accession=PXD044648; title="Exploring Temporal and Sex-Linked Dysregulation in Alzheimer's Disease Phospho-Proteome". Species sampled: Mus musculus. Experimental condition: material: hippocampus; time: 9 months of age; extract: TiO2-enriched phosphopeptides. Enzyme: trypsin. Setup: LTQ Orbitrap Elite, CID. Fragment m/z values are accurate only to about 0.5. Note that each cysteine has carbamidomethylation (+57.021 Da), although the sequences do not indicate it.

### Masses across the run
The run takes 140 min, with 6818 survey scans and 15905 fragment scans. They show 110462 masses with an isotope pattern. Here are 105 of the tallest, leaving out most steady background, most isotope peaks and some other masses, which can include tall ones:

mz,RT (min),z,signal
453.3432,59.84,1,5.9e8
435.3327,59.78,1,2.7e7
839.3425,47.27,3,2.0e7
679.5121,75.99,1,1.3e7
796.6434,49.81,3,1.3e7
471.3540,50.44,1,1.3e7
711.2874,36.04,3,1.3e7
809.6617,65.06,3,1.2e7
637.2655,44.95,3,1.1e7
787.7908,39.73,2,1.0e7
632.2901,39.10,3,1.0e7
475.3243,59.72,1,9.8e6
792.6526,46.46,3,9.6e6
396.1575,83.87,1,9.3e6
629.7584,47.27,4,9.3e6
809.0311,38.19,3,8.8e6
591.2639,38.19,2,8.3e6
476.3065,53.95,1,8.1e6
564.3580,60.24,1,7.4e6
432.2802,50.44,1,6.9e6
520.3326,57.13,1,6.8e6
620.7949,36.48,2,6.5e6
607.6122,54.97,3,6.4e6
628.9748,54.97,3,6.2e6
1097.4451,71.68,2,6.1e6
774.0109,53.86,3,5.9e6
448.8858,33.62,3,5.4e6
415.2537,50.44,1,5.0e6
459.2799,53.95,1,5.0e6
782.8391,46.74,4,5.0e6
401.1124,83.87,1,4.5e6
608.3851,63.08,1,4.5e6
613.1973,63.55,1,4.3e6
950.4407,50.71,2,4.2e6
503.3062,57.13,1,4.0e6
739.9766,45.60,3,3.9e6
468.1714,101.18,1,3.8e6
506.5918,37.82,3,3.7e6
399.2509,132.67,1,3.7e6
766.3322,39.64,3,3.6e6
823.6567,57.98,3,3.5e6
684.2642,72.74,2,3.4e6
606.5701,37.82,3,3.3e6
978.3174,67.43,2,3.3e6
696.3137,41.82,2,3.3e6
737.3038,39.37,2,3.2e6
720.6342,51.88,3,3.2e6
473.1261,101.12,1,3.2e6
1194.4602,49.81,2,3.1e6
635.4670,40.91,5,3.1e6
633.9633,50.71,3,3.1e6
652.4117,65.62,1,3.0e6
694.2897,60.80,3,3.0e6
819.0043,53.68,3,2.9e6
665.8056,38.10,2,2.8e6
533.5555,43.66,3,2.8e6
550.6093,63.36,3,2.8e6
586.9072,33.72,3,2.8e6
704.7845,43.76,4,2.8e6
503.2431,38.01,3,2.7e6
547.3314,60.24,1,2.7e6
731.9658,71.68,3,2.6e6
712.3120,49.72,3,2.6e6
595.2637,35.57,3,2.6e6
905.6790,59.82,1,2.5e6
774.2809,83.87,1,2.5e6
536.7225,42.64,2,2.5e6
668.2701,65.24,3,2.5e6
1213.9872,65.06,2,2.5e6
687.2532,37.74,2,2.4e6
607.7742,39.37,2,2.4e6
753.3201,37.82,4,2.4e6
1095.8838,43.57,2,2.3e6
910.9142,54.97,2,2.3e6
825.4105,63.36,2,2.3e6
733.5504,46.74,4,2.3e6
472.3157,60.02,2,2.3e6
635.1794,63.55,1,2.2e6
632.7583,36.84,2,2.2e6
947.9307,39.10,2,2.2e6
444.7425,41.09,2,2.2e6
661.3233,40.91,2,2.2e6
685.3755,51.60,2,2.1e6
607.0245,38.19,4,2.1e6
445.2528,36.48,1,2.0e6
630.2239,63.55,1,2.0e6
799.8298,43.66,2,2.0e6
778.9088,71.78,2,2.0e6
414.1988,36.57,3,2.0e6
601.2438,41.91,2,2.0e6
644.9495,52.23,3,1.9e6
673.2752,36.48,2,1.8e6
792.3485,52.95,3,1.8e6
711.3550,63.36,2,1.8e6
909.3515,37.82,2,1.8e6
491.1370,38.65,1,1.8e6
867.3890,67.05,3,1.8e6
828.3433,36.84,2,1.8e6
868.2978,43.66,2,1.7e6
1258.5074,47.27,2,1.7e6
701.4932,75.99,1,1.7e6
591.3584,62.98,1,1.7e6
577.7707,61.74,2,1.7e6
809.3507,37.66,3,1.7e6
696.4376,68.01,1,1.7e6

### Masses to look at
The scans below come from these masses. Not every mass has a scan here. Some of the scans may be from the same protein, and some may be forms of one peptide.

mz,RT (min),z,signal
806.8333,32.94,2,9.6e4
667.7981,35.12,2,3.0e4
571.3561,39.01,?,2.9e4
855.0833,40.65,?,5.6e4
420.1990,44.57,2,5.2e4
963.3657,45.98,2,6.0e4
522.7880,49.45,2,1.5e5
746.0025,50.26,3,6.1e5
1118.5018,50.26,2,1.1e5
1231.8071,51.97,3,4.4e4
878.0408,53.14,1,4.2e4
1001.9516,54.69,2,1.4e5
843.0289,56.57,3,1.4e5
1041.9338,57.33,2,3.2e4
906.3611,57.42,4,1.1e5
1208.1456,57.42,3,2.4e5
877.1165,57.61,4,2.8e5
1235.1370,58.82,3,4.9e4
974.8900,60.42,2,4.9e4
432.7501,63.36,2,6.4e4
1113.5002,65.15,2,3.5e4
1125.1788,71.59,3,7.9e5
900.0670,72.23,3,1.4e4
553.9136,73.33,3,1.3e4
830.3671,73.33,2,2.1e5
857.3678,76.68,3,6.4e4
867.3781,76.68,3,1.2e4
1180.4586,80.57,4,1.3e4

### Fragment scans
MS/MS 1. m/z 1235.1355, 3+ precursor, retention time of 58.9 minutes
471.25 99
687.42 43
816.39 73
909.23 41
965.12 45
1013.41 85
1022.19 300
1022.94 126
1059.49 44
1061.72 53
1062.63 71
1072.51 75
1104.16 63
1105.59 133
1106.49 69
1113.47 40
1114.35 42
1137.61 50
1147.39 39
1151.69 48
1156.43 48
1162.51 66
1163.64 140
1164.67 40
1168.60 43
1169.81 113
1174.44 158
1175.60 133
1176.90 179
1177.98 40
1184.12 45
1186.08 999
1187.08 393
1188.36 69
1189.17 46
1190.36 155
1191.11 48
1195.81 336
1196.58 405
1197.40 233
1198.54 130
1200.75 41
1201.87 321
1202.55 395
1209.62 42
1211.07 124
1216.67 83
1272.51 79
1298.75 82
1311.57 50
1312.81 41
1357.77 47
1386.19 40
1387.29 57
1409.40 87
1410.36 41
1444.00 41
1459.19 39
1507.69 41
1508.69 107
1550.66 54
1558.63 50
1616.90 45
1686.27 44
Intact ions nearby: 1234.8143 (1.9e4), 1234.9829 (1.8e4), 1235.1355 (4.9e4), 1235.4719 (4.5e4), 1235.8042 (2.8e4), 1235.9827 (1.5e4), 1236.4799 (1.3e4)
Likeliest peptide: EADEEDS(ph)DEETS(ph)YPERSEQEEELESEPGVAK as its M+1 isotope
Estimated probability: 30%
Next best: EADEEDSDEETS(ph)YPERS(ph)EQEEELESEPGVAK as its M+1 isotope [15%]; EADEEDSDEETS(ph)Y(ph)PERSEQEEELESEPGVAK as its M+1 isotope [15%]; EADEEDS(ph)DEET(ph)SYPERSEQEEELESEPGVAK as its M+1 isotope [15%]
Protein: Mitochondrial transcription rescue factor 1 (Mtres1, Q9CQF4), if the peptide is right
Peak annotations (best match): {"y_5": 471.25, "y_7": 687.42, "y_8": 816.39, "y_16²⁺": 909.23, "y_18²⁺ or b_16²⁺": 1022.19, "prec-H3PO4³⁺": 1202.55, "b_20-H3PO4²⁺": 1209.62, "y_12-H2O": 1298.75, "b_23²⁺": 1444.00, "y_25²⁺": 1507.69, "b_24²⁺": 1508.69, "b_26²⁺": 1616.90}

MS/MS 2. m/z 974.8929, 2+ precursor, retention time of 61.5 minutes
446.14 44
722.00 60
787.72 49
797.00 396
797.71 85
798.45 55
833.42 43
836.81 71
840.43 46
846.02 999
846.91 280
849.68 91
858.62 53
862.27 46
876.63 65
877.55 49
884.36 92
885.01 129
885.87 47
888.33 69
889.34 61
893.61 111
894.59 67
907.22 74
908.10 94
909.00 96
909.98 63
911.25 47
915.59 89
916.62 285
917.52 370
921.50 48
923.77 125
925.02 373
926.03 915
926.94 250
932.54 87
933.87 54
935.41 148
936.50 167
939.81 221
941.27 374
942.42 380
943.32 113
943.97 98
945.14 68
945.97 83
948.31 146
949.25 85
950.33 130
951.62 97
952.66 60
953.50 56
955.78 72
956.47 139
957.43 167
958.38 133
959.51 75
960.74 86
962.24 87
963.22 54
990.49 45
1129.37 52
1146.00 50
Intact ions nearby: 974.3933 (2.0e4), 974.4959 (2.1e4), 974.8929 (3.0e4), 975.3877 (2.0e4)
Likeliest peptide: none found

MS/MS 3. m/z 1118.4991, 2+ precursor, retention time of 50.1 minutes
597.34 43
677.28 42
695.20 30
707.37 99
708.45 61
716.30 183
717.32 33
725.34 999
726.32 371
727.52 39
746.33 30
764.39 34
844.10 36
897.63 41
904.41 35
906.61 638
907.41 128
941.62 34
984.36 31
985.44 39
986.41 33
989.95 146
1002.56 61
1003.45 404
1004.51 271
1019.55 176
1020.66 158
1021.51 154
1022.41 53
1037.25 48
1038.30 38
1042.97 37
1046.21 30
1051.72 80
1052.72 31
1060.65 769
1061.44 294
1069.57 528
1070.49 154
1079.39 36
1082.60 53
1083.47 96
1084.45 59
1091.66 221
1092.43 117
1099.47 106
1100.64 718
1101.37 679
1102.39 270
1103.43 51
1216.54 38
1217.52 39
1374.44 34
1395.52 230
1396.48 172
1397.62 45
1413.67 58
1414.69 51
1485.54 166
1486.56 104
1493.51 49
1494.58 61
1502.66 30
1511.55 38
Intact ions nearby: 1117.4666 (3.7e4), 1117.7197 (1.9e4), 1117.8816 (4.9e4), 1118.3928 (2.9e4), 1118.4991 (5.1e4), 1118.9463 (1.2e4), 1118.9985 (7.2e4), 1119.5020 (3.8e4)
Likeliest peptide: EKS(ph)PPDQSAVPNT(ph)PPSTPVK
Estimated probability: 85%
Protein: Alpha-adducin (Add1, Q9QYC0)
Peak annotations: {"b_13-H3PO4²⁺ or y_7-H2O": 707.37, "b_6-H2O": 716.30, "y_7": 725.34, "y_7 isotope": 726.32, "b_7-H3PO4": 764.39, "y_8": 906.61, "y_8 isotope": 907.41, "y_18²⁺": 989.95, "b_9-NH3": 1003.45, "b_9-NH3 isotope": 1004.51, "y_10-H3PO4": 1019.55, "prec-H3PO4²⁺": 1069.57, "a_10": 1091.66, "y_10-NH3": 1100.64, "b_13-H3PO4": 1413.67, "b_13-H3PO4 isotope": 1414.69, "b_13-NH3": 1494.58, "b_13": 1511.55}

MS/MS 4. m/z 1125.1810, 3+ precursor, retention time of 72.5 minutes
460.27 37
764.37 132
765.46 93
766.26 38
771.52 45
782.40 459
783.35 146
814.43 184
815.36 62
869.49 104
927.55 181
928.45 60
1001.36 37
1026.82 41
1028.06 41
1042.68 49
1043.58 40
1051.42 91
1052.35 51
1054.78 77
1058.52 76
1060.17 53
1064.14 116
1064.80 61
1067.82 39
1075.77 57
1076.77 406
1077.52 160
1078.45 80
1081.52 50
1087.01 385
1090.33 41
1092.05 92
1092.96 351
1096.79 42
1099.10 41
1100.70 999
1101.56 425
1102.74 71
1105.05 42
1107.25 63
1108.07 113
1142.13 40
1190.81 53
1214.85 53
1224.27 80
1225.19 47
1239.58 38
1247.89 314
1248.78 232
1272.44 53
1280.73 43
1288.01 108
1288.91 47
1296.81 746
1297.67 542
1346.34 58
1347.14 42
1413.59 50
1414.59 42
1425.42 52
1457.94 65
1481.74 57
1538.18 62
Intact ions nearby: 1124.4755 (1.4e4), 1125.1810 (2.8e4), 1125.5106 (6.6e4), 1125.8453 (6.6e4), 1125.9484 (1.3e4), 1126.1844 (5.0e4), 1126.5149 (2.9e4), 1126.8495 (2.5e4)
Likeliest peptide: SPPDQSAVPNT(ph)PPST(ph)PVKLEEDLPQEPTSR
Estimated probability: 55%
Next best: SPPDQSAVPNT(ph)PPS(ph)TPVKLEEDLPQEPTSR [25%]; SPPDQSAVPNTPPS(ph)T(ph)PVKLEEDLPQEPTSR [15%]
Protein: Alpha-adducin (Add1, Q9QYC0)
Peak annotations (best match): {"y_4": 460.27, "b_8-H2O": 764.37, "y_13²⁺": 771.52, "b_8": 782.40, "b_8 isotope": 783.35, "y_7": 814.43, "y_7 isotope": 815.36, "y_15²⁺": 869.49, "y_8": 927.55, "y_8 isotope": 928.45, "y_9": 1042.68, "y_9 isotope": 1043.58, "y_28³⁺": 1064.14, "prec-H3PO4³⁺": 1092.96, "y_19²⁺": 1100.70, "y_20-H3PO4²⁺": 1142.13, "b_22²⁺": 1224.27, "y_21²⁺ or y_22-H3PO4²⁺": 1247.89, "y_22-H2O²⁺ or y_22-NH3²⁺": 1288.01, "y_22²⁺": 1296.81, "y_23²⁺": 1346.34, "y_12": 1413.59, "y_12 isotope": 1414.59, "y_25²⁺": 1425.42}

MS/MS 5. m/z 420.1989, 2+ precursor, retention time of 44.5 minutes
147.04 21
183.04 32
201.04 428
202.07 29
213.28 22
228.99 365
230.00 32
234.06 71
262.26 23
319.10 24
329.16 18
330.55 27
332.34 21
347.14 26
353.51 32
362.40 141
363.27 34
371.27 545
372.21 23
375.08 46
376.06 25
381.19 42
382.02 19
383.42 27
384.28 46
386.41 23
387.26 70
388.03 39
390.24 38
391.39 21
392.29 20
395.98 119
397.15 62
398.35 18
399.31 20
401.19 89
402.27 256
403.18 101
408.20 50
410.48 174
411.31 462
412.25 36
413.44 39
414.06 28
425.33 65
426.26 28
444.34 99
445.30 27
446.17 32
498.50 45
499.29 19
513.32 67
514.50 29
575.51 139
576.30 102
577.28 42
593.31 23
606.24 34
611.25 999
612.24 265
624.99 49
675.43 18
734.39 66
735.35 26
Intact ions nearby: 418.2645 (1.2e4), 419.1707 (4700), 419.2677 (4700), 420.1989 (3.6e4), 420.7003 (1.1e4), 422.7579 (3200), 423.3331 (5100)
Likeliest peptide: DLS(ph)PISK
Estimated probability: 90%
Protein: Voltage-dependent calcium channel gamma-3 subunit (Cacng3, Q9JJV5)
Peak annotations: {"y_1": 147.04, "a_2": 201.04, "b_2": 228.99, "y_2": 234.06, "y_3-H2O": 329.16, "y_3": 347.14, "prec-H3PO4²⁺": 371.27, "b_3": 395.98, "prec-H2O²⁺": 411.31, "y_4": 444.34, "y_4 isotope": 445.30, "y_5-H3PO4": 513.32, "y_5-H3PO4 isotope": 514.50, "b_5": 606.24, "y_5": 611.25, "y_5 isotope": 612.24}

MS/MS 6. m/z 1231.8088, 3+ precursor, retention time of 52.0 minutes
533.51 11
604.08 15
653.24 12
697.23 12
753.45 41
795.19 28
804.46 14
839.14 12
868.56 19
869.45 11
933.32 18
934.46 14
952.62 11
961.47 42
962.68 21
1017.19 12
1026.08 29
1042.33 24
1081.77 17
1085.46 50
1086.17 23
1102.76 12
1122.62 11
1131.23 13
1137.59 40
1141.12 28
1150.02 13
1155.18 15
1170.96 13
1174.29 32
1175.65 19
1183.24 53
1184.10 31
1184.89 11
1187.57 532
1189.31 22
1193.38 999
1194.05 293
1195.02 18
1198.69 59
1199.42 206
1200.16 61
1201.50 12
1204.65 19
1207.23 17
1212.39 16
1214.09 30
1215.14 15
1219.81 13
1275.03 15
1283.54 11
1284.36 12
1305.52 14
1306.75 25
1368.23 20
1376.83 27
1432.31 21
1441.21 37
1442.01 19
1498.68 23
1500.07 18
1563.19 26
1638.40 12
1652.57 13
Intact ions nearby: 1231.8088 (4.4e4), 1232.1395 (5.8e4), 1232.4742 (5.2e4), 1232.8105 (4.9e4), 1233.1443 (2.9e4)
Likeliest peptide: EGS(ph)SEKDEGEQEEEEGETEAEGEGEEAEAKEEK
Estimated probability: 50%
Next best: EGSS(ph)EKDEGEQEEEEGETEAEGEGEEAEAKEEK [45%]
Protein: Neurofilament medium polypeptide (Nefm, P08553)
Peak annotations (best match): {"y_14²⁺": 753.45, "b_7-H2O": 795.19, "y_18²⁺": 961.47, "y_19²⁺": 1026.08, "y_28³⁺": 1042.33, "b_22-H3PO4²⁺": 1174.29, "prec-H3PO4³⁺": 1199.42, "y_25²⁺": 1376.83, "y_26²⁺": 1441.21, "y_27²⁺": 1498.68}

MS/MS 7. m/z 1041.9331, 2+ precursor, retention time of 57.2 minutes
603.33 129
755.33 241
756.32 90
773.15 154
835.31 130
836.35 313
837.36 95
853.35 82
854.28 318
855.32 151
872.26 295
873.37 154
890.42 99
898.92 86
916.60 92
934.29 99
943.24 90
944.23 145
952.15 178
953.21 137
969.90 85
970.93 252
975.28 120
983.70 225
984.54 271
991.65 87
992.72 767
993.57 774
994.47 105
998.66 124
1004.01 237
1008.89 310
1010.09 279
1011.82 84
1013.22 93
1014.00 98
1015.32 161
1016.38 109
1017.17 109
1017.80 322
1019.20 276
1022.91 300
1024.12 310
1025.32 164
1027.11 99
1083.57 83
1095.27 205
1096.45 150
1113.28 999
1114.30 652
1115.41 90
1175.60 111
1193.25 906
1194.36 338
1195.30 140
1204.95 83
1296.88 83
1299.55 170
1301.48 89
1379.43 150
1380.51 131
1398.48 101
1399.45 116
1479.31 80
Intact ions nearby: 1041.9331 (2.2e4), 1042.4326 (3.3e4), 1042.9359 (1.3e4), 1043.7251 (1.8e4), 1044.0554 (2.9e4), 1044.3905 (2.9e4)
Likeliest peptide: TSSESIVSVPAS(ph)STSGS(ph)PSR
Estimated probability: 10%
Next best: TSSESIVSVPASS(ph)TSGS(ph)PSR [10%]; TSSES(ph)IVSVPASSTSGS(ph)PSR [10%]; TSSESIVSVPASSTS(ph)GS(ph)PSR [5%]
Protein: Isoform 4 of Actin-binding LIM protein 2 (Ablim2, Q8BL65-4) (or a close relative), if the peptide is right
Peak annotations (best match): {"b_9": 890.42, "y_19²⁺": 991.65, "prec-H3PO4²⁺": 992.72, "y_11": 1193.25, "y_11 isotope": 1194.36, "y_13": 1379.43}

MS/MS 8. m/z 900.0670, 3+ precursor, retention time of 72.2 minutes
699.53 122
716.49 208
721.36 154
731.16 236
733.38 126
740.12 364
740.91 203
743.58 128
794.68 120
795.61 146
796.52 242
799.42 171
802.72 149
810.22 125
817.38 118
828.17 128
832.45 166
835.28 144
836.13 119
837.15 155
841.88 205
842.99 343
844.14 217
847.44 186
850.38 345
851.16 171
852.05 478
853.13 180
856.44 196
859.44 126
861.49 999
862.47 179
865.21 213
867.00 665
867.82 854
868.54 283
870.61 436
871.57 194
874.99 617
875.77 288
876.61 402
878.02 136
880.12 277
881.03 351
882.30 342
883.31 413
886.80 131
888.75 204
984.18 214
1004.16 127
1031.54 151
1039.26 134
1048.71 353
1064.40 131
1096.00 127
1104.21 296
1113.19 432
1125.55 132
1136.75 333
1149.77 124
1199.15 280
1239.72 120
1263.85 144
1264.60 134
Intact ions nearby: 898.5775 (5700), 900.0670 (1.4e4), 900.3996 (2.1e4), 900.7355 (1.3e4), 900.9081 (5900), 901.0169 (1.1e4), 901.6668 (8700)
Likeliest peptide: ATETAEEEDDQPLS(ph)LSWPTNTRK
Estimated probability: 45%
Next best: ATETAEEEDDQPLSLS(ph)WPTNTRK [30%]; ATETAEEEDDQPLSLSWPT(ph)NTRK [5%]; ATETAEEEDDQPLSLSWPTNT(ph)RK [5%]
Protein: Sodium/potassium/calcium exchanger 2 (Slc24a2, Q8BUN9)
Peak annotations (best match): {"y_6": 716.49, "y_12²⁺": 740.12, "y_21³⁺": 842.99, "b_8": 861.49, "b_8 isotope": 862.47, "prec-H3PO4³⁺": 867.82, "y_15-H3PO4²⁺ or y_22-H2O³⁺": 870.61, "y_22³⁺": 876.61, "y_16²⁺": 984.18, "y_17²⁺": 1048.71, "y_18²⁺": 1113.19, "y_21²⁺": 1263.85}

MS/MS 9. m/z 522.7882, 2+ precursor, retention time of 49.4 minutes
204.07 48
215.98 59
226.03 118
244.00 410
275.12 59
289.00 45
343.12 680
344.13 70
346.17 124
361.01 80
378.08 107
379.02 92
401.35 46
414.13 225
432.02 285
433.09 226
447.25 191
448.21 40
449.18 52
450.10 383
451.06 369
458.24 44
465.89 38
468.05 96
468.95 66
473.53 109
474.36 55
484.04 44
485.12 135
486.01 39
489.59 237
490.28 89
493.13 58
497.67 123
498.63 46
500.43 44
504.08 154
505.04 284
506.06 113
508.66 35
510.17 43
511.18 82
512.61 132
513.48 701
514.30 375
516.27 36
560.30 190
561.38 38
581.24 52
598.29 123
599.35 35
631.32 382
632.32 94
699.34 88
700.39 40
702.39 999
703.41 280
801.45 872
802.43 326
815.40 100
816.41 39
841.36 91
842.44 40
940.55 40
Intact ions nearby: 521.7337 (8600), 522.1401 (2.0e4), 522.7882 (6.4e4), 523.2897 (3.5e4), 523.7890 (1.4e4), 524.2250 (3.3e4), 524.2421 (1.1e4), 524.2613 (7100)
Likeliest peptide: NEVAALTAAGK
Estimated probability: 99%
Protein: ATP synthase F(1) complex subunit gamma, mitochondrial (Atp5f1c, Q91VR2)
Peak annotations: {"y_2": 204.07, "a_2": 215.98, "b_2-H2O": 226.03, "b_2": 244.00, "y_3": 275.12, "b_3": 343.12, "y_4": 346.17, "y_9²⁺": 401.35, "b_4": 414.13, "y_5": 447.25, "y_5 isotope": 448.21, "y_10²⁺": 465.89, "b_5": 485.12, "b_5 isotope": 486.01, "prec-H2O²⁺": 513.48, "y_6": 560.30, "y_6 isotope": 561.38, "b_6-NH3": 581.24, "b_6": 598.29, "b_6 isotope": 599.35, "y_7": 631.32, "y_7 isotope": 632.32, "b_7": 699.34, "b_7 isotope": 700.39, "y_8": 702.39, "y_8 isotope": 703.41, "y_9": 801.45, "y_9 isotope": 802.43, "b_9": 841.36, "b_9 isotope": 842.44}

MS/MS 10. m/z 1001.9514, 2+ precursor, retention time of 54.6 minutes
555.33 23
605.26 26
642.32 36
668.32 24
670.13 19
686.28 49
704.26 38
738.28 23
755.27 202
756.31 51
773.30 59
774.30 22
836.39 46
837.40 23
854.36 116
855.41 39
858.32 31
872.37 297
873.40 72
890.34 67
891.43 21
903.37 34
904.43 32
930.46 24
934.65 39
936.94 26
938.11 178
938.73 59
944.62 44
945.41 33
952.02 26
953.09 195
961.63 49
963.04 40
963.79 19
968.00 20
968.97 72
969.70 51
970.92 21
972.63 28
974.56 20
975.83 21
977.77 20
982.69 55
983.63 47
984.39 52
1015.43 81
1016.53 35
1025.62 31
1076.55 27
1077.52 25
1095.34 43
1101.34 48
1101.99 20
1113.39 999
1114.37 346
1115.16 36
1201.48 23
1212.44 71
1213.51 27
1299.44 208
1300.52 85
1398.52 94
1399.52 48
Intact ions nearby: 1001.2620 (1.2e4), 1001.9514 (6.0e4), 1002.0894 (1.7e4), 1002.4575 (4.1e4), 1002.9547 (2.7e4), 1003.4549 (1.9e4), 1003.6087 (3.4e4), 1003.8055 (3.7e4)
Likeliest peptide: TSSESIVSVPASSTSGS(ph)PSR
Estimated probability: 45%
Next best: TSSESIVSVPASSTSGSPS(ph)R [25%]; TSSESIVSVPASSTS(ph)GSPSR [10%]
Protein: Isoform 4 of Actin-binding LIM protein 2 (Ablim2, Q8BL65-4) (or a close relative)
Peak annotations (best match): {"b_6": 605.26, "y_6": 670.13, "b_7-H2O": 686.28, "b_7": 704.26, "b_8-H2O": 773.30, "y_8": 858.32, "b_9-H2O": 872.37, "b_9-H2O isotope": 873.40, "b_9": 890.34, "b_9 isotope": 891.43, "prec-H3PO4²⁺": 953.09, "y_11-H3PO4": 1015.43, "y_11-H3PO4 isotope": 1016.53, "y_11-H2O": 1095.34, "y_11": 1113.39, "y_11 isotope": 1114.37, "y_13-H3PO4": 1201.48, "y_12": 1212.44, "y_12 isotope": 1213.51, "y_13": 1299.44, "y_14": 1398.52, "y_14 isotope": 1399.52}

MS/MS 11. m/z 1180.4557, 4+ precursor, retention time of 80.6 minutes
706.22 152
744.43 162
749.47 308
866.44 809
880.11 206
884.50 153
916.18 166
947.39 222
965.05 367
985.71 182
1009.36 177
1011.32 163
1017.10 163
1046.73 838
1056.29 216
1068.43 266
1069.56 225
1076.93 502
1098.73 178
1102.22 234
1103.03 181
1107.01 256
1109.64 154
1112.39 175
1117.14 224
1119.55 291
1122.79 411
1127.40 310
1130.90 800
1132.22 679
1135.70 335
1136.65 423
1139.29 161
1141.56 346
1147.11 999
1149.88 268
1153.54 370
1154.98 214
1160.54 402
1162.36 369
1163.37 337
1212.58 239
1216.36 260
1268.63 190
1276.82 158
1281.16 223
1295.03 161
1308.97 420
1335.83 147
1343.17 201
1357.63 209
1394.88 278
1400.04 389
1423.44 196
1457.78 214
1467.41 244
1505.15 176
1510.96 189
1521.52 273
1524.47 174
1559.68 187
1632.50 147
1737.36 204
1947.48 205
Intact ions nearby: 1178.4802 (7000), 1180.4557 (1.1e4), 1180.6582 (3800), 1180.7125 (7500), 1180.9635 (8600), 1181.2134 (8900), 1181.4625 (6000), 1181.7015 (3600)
Likeliest peptide: no reliable match

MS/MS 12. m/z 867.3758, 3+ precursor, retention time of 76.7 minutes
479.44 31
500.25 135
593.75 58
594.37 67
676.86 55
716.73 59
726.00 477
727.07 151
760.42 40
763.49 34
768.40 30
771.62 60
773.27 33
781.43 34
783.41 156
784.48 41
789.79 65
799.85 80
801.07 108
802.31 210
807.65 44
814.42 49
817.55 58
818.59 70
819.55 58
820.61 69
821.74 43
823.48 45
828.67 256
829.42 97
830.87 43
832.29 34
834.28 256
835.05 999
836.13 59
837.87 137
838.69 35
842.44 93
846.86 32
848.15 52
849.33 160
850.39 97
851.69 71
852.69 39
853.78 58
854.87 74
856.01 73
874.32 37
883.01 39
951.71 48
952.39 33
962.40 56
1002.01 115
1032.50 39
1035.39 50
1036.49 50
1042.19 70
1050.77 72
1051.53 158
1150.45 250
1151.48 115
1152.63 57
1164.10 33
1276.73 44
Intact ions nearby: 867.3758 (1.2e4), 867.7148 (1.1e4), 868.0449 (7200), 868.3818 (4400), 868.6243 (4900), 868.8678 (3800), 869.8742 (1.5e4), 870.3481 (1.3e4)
Likeliest peptide: VVTTHS(ph)SGWDPS(ph)PGASFQVPEVR
Estimated probability: 45%
Next best: VVTTHSS(ph)GWDPS(ph)PGASFQVPEVR [30%]; VVT(ph)THSSGWDPS(ph)PGASFQVPEVR [10%]; VVTT(ph)HSSGWDPS(ph)PGASFQVPEVR [10%]
Protein: MAP6 domain-containing protein 1 (Map6d1, Q14BB9)
Peak annotations (best match): {"y_4": 500.25, "y_11²⁺": 593.75, "y_13-H3PO4²⁺": 676.86, "y_13²⁺": 726.00, "y_14²⁺": 783.41, "y_22-H2O³⁺ or y_22-NH3³⁺": 828.67, "prec-H3PO4³⁺": 835.05, "b_8": 849.33, "b_8 isotope": 850.39, "y_7": 874.32, "b_18-H3PO4²⁺": 952.39, "y_9": 1032.50, "b_9": 1035.39, "b_10": 1150.45, "b_10 isotope": 1151.48}

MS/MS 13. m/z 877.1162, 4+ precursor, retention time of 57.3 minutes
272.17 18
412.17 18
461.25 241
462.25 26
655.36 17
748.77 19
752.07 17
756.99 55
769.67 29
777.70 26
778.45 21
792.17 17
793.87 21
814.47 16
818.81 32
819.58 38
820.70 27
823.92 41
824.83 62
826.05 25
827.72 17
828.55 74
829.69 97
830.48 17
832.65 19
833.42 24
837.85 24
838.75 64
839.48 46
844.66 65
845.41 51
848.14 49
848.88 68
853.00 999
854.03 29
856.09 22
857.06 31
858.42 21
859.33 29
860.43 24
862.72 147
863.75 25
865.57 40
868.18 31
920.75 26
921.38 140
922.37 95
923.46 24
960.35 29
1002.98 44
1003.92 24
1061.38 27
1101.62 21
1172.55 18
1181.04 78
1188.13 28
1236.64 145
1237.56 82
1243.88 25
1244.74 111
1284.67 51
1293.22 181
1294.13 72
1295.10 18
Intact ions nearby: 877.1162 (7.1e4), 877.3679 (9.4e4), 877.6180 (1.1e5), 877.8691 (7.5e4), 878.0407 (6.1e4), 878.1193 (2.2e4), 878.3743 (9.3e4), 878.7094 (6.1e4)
Likeliest peptide: VS(ph)EEAESQQWDTSKGDQVSQN(deam)GLPAEQGS(ph)PR
Estimated probability: 70%
Protein: Spectrin beta chain, non-erythrocytic 1 (Sptbn1, Q62261), if the peptide is right
Peak annotations: {"y_2": 272.17, "y_8²⁺": 461.25, "y_6-H3PO4": 655.36, "y_15²⁺": 824.83, "y_16-H3PO4²⁺": 833.42, "prec-H3PO4⁴⁺": 853.00, "y_8": 921.38, "y_8 isotope": 922.37, "b_20-H3PO4²⁺": 1101.62, "y_12-H3PO4 or b_22²⁺": 1236.64, "b_23²⁺": 1293.22}

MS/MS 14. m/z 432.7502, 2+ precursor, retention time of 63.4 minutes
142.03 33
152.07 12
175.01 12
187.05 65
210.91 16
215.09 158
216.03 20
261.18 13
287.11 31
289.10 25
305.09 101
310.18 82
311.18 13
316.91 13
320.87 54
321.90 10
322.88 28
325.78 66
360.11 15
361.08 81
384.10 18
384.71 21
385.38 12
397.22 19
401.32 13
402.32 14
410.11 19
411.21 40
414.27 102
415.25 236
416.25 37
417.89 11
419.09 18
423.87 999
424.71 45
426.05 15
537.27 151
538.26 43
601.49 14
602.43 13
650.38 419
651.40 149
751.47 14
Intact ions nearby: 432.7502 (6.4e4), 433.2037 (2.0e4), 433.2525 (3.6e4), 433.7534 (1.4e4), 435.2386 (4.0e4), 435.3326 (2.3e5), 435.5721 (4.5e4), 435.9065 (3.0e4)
Likeliest peptide: LTLTFNR
Estimated probability: 90%
Protein: ATP synthase F(1) complex subunit gamma, mitochondrial (Atp5f1c, Q91VR2)
Peak annotations: {"a_2": 187.05, "b_2": 215.09, "y_2": 289.10, "b_3-H2O": 310.18, "y_5²⁺": 325.78, "b_4-H2O": 411.21, "prec-H2O²⁺": 423.87, "y_4": 537.27, "y_4 isotope": 538.26, "y_5": 650.38, "y_5 isotope": 651.40}

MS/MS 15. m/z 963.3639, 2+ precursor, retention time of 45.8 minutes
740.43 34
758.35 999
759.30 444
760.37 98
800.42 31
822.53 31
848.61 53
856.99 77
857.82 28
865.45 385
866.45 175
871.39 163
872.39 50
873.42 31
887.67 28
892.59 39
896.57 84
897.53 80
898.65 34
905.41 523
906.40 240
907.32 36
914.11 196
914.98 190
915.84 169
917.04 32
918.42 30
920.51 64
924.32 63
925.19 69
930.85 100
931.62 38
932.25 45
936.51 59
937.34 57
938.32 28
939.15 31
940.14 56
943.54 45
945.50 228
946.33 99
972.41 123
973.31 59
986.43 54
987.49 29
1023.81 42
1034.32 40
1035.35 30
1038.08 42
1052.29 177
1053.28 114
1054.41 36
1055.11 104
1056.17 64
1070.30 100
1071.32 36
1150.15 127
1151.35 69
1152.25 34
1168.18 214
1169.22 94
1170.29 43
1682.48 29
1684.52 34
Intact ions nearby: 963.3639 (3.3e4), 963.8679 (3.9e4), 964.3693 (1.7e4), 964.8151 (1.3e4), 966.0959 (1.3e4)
Likeliest peptide: TQS(ph)SS(ph)CEDLPSTTQPK
Estimated probability: 30%
Next best: TQS(ph)S(ph)SCEDLPSTTQPK [20%]; TQSS(ph)S(ph)CEDLPSTTQPK [15%]; T(ph)QSSS(ph)CEDLPSTTQPK [10%]
Protein: Isoform 3 of Peripheral plasma membrane protein CASK (Cask, O70589-3), if the peptide is right
Peak annotations (best match): {"y_7-H2O": 740.43, "y_7": 758.35, "y_7 isotope": 759.30, "y_8": 871.39, "y_8 isotope": 872.39, "prec-H3PO4²⁺": 914.11, "b_7": 940.14, "y_9": 986.43, "y_9 isotope": 987.49, "b_8-NH3": 1038.08, "b_8": 1055.11, "b_8 isotope": 1056.17, "b_9-H3PO4": 1070.30, "b_9-H3PO4 isotope": 1071.32, "b_9-H2O": 1150.15, "b_9": 1168.18, "b_9 isotope": 1169.22, "b_14": 1682.48}

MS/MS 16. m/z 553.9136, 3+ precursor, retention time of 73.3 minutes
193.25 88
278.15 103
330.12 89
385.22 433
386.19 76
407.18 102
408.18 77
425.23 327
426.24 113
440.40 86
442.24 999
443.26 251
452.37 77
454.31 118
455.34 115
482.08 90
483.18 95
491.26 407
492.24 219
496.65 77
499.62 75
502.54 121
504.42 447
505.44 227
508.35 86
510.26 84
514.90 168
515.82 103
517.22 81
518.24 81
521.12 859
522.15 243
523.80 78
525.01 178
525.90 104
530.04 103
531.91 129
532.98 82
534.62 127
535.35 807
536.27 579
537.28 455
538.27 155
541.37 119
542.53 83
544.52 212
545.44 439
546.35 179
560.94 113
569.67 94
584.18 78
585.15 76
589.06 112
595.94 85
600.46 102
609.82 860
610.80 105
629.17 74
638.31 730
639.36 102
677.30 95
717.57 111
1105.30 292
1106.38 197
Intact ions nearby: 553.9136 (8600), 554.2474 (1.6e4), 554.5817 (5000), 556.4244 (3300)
Likeliest peptide: TSFSVGS(ph)DDELGPIR
Estimated probability: 85%
Protein: Rho GTPase-activating protein 35 (Arhgap35, Q91YM2)
Peak annotations: {"y_3²⁺": 193.25, "y_5²⁺": 278.15, "y_3": 385.22, "y_3 isotope": 386.19, "y_4-NH3": 425.23, "y_4-NH3 isotope": 426.24, "y_4": 442.24, "y_4 isotope": 443.26, "b_10-H3PO4²⁺": 504.42, "prec-H3PO4³⁺": 521.12, "y_9²⁺": 541.37, "b_11-H3PO4²⁺ or y_10-H2O²⁺": 560.94, "y_10²⁺": 569.67, "b_11²⁺": 609.82, "b_12-H2O²⁺": 629.17, "b_12²⁺": 638.31, "b_10": 1105.30, "b_10 isotope": 1106.38}

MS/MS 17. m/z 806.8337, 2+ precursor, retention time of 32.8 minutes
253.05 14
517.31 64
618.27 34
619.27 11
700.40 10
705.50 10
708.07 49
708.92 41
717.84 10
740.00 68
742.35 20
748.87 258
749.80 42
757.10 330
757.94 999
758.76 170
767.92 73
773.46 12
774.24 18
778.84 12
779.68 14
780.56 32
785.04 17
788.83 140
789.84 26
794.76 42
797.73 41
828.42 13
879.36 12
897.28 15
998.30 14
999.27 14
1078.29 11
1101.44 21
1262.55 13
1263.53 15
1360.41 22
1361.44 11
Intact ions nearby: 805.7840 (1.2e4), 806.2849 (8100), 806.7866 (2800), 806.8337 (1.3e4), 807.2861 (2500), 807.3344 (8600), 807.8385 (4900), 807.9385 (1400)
Likeliest peptide: HDTSASTQS(ph)TPASSR
Estimated probability: 65%
Next best: HDTSASTQST(ph)PASSR [10%]; HDTSAS(ph)TQSTPASSR [5%]
Protein: Spectrin beta chain, non-erythrocytic 1 (Sptbn1, Q62261)
Peak annotations (best match): {"y_5": 517.31, "y_6": 618.27, "y_6 isotope": 619.27, "prec-H3PO4²⁺": 757.94, "prec-H2O²⁺": 797.73, "b_9-H3PO4": 897.28, "b_10-H3PO4": 998.30, "y_10": 1101.44, "y_13-H3PO4": 1262.55, "y_13": 1360.41, "y_13 isotope": 1361.44}

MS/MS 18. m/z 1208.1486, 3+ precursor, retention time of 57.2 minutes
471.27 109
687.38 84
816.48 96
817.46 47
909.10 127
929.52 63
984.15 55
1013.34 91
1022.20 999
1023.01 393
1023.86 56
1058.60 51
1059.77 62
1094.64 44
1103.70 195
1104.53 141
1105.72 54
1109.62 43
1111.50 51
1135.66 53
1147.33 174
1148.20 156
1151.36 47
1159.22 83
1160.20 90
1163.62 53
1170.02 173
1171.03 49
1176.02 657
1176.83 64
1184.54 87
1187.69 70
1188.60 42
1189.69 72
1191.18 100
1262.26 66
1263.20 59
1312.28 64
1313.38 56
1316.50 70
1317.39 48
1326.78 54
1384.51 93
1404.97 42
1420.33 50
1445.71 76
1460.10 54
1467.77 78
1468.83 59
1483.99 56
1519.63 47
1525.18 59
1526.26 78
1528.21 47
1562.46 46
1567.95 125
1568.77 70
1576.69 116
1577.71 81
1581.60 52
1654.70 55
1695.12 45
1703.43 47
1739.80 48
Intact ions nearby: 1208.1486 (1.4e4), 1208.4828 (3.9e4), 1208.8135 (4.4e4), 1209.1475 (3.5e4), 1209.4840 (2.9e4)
Likeliest peptide: EADEEDS(ph)DEETSYPERSEQEEELESEPGVAK
Estimated probability: 90%
Next best: EADEEDSDEET(ph)SYPERSEQEEELESEPGVAK [10%]
Protein: Mitochondrial transcription rescue factor 1 (Mtres1, Q9CQF4)
Peak annotations (best match): {"y_5": 471.27, "y_7": 687.38, "y_8": 816.48, "y_8 isotope": 817.46, "y_16²⁺": 909.10, "y_9": 929.52, "y_18-H2O²⁺ or y_18-NH3²⁺": 1013.34, "y_18²⁺": 1022.20, "y_10": 1058.60, "y_19²⁺": 1103.70, "y_20²⁺": 1147.33, "y_11": 1187.69, "y_11 isotope": 1188.60, "y_22²⁺": 1262.26, "y_12": 1316.50, "y_12 isotope": 1317.39, "y_23²⁺": 1326.78, "y_24²⁺": 1384.51, "y_25²⁺": 1467.77, "y_26²⁺": 1525.18, "b_13-H2O": 1562.46, "b_26-H2O²⁺ or b_26-NH3²⁺": 1567.95, "b_26²⁺": 1576.69}

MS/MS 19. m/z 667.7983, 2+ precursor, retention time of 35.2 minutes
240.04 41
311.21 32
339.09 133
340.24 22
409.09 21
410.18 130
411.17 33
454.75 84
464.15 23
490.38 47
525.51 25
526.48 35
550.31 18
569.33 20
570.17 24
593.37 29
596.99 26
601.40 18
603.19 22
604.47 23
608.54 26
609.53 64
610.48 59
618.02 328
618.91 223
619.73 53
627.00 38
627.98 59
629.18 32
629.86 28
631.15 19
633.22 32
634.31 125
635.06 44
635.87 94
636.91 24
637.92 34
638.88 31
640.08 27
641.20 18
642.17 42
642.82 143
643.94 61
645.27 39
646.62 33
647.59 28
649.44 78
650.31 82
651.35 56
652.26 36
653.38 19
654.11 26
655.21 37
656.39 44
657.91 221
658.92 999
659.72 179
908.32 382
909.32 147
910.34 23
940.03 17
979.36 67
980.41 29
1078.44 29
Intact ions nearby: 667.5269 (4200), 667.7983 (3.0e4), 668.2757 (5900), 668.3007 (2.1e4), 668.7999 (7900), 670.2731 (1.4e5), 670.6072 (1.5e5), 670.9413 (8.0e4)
Likeliest peptide: QQVAPM(ox)DDETGK
Estimated probability: 55%
Protein: Spectrin alpha chain, non-erythrocytic 1 (Sptan1, P16546), if the peptide is right
Peak annotations: {"b_2-NH3": 240.04, "b_3-NH3": 339.09, "b_4-H2O": 409.09, "b_4-NH3": 410.18, "b_4-NH3 isotope": 411.17, "y_8²⁺": 454.75, "prec-H2O²⁺": 658.92, "y_8": 908.32, "y_8 isotope": 909.32, "y_9": 979.36, "y_9 isotope": 980.41, "y_10": 1078.44}

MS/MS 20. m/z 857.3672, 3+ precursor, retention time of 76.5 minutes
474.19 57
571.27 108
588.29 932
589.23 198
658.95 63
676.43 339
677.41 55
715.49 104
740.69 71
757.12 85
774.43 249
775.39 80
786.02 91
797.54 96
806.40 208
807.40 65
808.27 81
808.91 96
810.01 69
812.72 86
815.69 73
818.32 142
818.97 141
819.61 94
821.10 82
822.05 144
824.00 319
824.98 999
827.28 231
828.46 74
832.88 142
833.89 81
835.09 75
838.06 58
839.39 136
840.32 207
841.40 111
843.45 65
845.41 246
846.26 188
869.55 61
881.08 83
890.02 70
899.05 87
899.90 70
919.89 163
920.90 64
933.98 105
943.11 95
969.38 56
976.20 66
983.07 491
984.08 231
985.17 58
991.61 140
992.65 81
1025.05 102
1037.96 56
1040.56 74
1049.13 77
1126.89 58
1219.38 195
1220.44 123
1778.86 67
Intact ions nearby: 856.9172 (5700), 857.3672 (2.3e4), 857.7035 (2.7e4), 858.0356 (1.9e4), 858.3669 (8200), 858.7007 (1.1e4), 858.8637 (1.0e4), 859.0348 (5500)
Likeliest peptide: ATETAEEEDDQPLS(ph)LSWPTNTR
Estimated probability: 60%
Next best: ATETAEEEDDQPLSLS(ph)WPTNTR [30%]
Protein: Sodium/potassium/calcium exchanger 2 (Slc24a2, Q8BUN9)
Peak annotations (best match): {"y_5-NH3 or y_9²⁺": 571.27, "y_5": 588.29, "y_5 isotope": 589.23, "b_12²⁺": 658.95, "y_11²⁺": 676.43, "b_13²⁺": 715.49, "y_12²⁺": 740.69, "y_6": 774.43, "y_6 isotope": 775.39, "b_15-H3PO4²⁺ or y_14-H3PO4²⁺": 806.40, "prec-H3PO4³⁺": 824.98, "b_16-H2O²⁺": 890.02, "b_16²⁺": 899.05, "y_15²⁺": 919.89, "b_17-H3PO4²⁺": 943.11, "b_17-H2O²⁺": 983.07, "b_18-H3PO4²⁺": 991.61, "y_17²⁺": 1049.13, "b_11": 1219.38, "b_11 isotope": 1220.44}

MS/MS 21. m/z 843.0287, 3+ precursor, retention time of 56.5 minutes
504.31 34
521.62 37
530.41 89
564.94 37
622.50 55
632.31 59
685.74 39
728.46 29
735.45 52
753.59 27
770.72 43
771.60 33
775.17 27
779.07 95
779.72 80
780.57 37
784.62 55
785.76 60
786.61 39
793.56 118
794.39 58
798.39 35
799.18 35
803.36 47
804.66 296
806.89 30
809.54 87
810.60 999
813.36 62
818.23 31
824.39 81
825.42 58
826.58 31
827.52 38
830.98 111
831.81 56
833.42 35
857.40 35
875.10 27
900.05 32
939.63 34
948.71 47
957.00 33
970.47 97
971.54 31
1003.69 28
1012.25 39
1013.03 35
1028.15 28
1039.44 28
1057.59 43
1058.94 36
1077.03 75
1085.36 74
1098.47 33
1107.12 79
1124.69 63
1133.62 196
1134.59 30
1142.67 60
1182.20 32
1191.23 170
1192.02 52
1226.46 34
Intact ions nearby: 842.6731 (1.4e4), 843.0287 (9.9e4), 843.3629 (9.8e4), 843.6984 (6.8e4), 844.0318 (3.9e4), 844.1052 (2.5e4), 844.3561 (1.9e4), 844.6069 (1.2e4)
Likeliest peptide: GDAAGDKLELSEDS(ph)PNSEQELDK
Estimated probability: 90%
Protein: Sickle tail protein (Skt, A2AQ25)
Peak annotations: {"y_4": 504.31, "y_9²⁺": 530.41, "y_5": 632.31, "b_8": 728.46, "y_13²⁺": 779.07, "prec-H3PO4³⁺": 810.60, "y_22³⁺": 824.39, "b_9": 857.40, "y_16²⁺": 957.00, "b_10": 970.47, "b_10 isotope": 971.54, "b_20-H3PO4²⁺": 1028.15, "b_11": 1057.59, "y_19²⁺": 1107.12, "b_21²⁺ or y_20-H2O²⁺": 1133.62, "b_22²⁺": 1191.23, "y_10": 1226.46}

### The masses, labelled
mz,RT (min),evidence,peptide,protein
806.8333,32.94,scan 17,HDTSASTQS(ph)TPASSR (site uncertain),Sptbn1
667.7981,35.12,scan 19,QQVAPM(ox)DDETGK (uncertain),"Sptan1, if the peptide is right"
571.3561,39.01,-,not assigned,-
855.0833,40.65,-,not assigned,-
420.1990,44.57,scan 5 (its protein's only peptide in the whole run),DLS(ph)PISK,Cacng3 (rests on one peptide)
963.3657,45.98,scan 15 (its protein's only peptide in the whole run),TQS(ph)SS(ph)CEDLPSTTQPK (only a guess),"Cask, if the peptide is right (rests on one peptide)"
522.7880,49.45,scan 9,NEVAALTAAGK,Atp5f1c
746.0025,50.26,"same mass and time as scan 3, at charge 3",EKS(ph)PPDQSAVPNT(ph)PPSTPVK,Add1
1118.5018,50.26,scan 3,EKS(ph)PPDQSAVPNT(ph)PPSTPVK,Add1
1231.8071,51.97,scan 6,EGS(ph)SEKDEGEQEEEEGETEAEGEGEEAEAKEEK (site uncertain),Nefm
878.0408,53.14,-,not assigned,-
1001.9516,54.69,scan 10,TSSESIVSVPASSTSGS(ph)PSR (site uncertain),Ablim2 (or a close relative)
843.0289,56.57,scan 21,GDAAGDKLELSEDS(ph)PNSEQELDK,Skt
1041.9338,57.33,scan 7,TSSESIVSVPAS(ph)STSGS(ph)PSR (only a guess),"Ablim2 (or a close relative), if the peptide is right"
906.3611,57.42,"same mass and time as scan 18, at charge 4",EADEEDS(ph)DEETSYPERSEQEEELESEPGVAK (site uncertain),Mtres1
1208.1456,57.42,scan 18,EADEEDS(ph)DEETSYPERSEQEEELESEPGVAK (site uncertain),Mtres1
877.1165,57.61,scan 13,VS(ph)EEAESQQWDTSKGDQVSQN(deam)GLPAEQGS(ph)PR (uncertain),"Sptbn1, if the peptide is right"
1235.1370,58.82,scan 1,EADEEDS(ph)DEETS(ph)YPERSEQEEELESEPGVAK as its M+1 isotope (only a guess),"Mtres1, if the peptide is right"
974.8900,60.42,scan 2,not assigned,-
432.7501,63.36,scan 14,LTLTFNR,Atp5f1c
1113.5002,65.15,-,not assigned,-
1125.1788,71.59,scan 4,SPPDQSAVPNT(ph)PPST(ph)PVKLEEDLPQEPTSR (site uncertain),Add1
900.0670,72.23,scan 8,ATETAEEEDDQPLS(ph)LSWPTNTRK (site uncertain),Slc24a2
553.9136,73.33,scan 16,TSFSVGS(ph)DDELGPIR,Arhgap35
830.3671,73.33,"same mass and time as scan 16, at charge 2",TSFSVGS(ph)DDELGPIR,Arhgap35
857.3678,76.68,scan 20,ATETAEEEDDQPLS(ph)LSWPTNTR (site uncertain),Slc24a2
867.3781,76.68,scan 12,VVTTHS(ph)SGWDPS(ph)PGASFQVPEVR (site uncertain),Map6d1
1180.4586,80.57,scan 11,not assigned,-

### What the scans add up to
- Scans 3 and 4: 2 peptides of Alpha-adducin (Add1, Q9QYC0). These scans cover residues 598-629 of its 735 residues.
- Scans 8 and 20: 2 peptides of Sodium/potassium/calcium exchanger 2 (Slc24a2, Q8BUN9). These scans cover residues 452-474 of its 666 residues.
- Scans 9 and 14: 2 peptides of ATP synthase F(1) complex subunit gamma, mitochondrial (Atp5f1c, Q91VR2). These scans cover residues 116-126 and 271-277 of its 298 residues.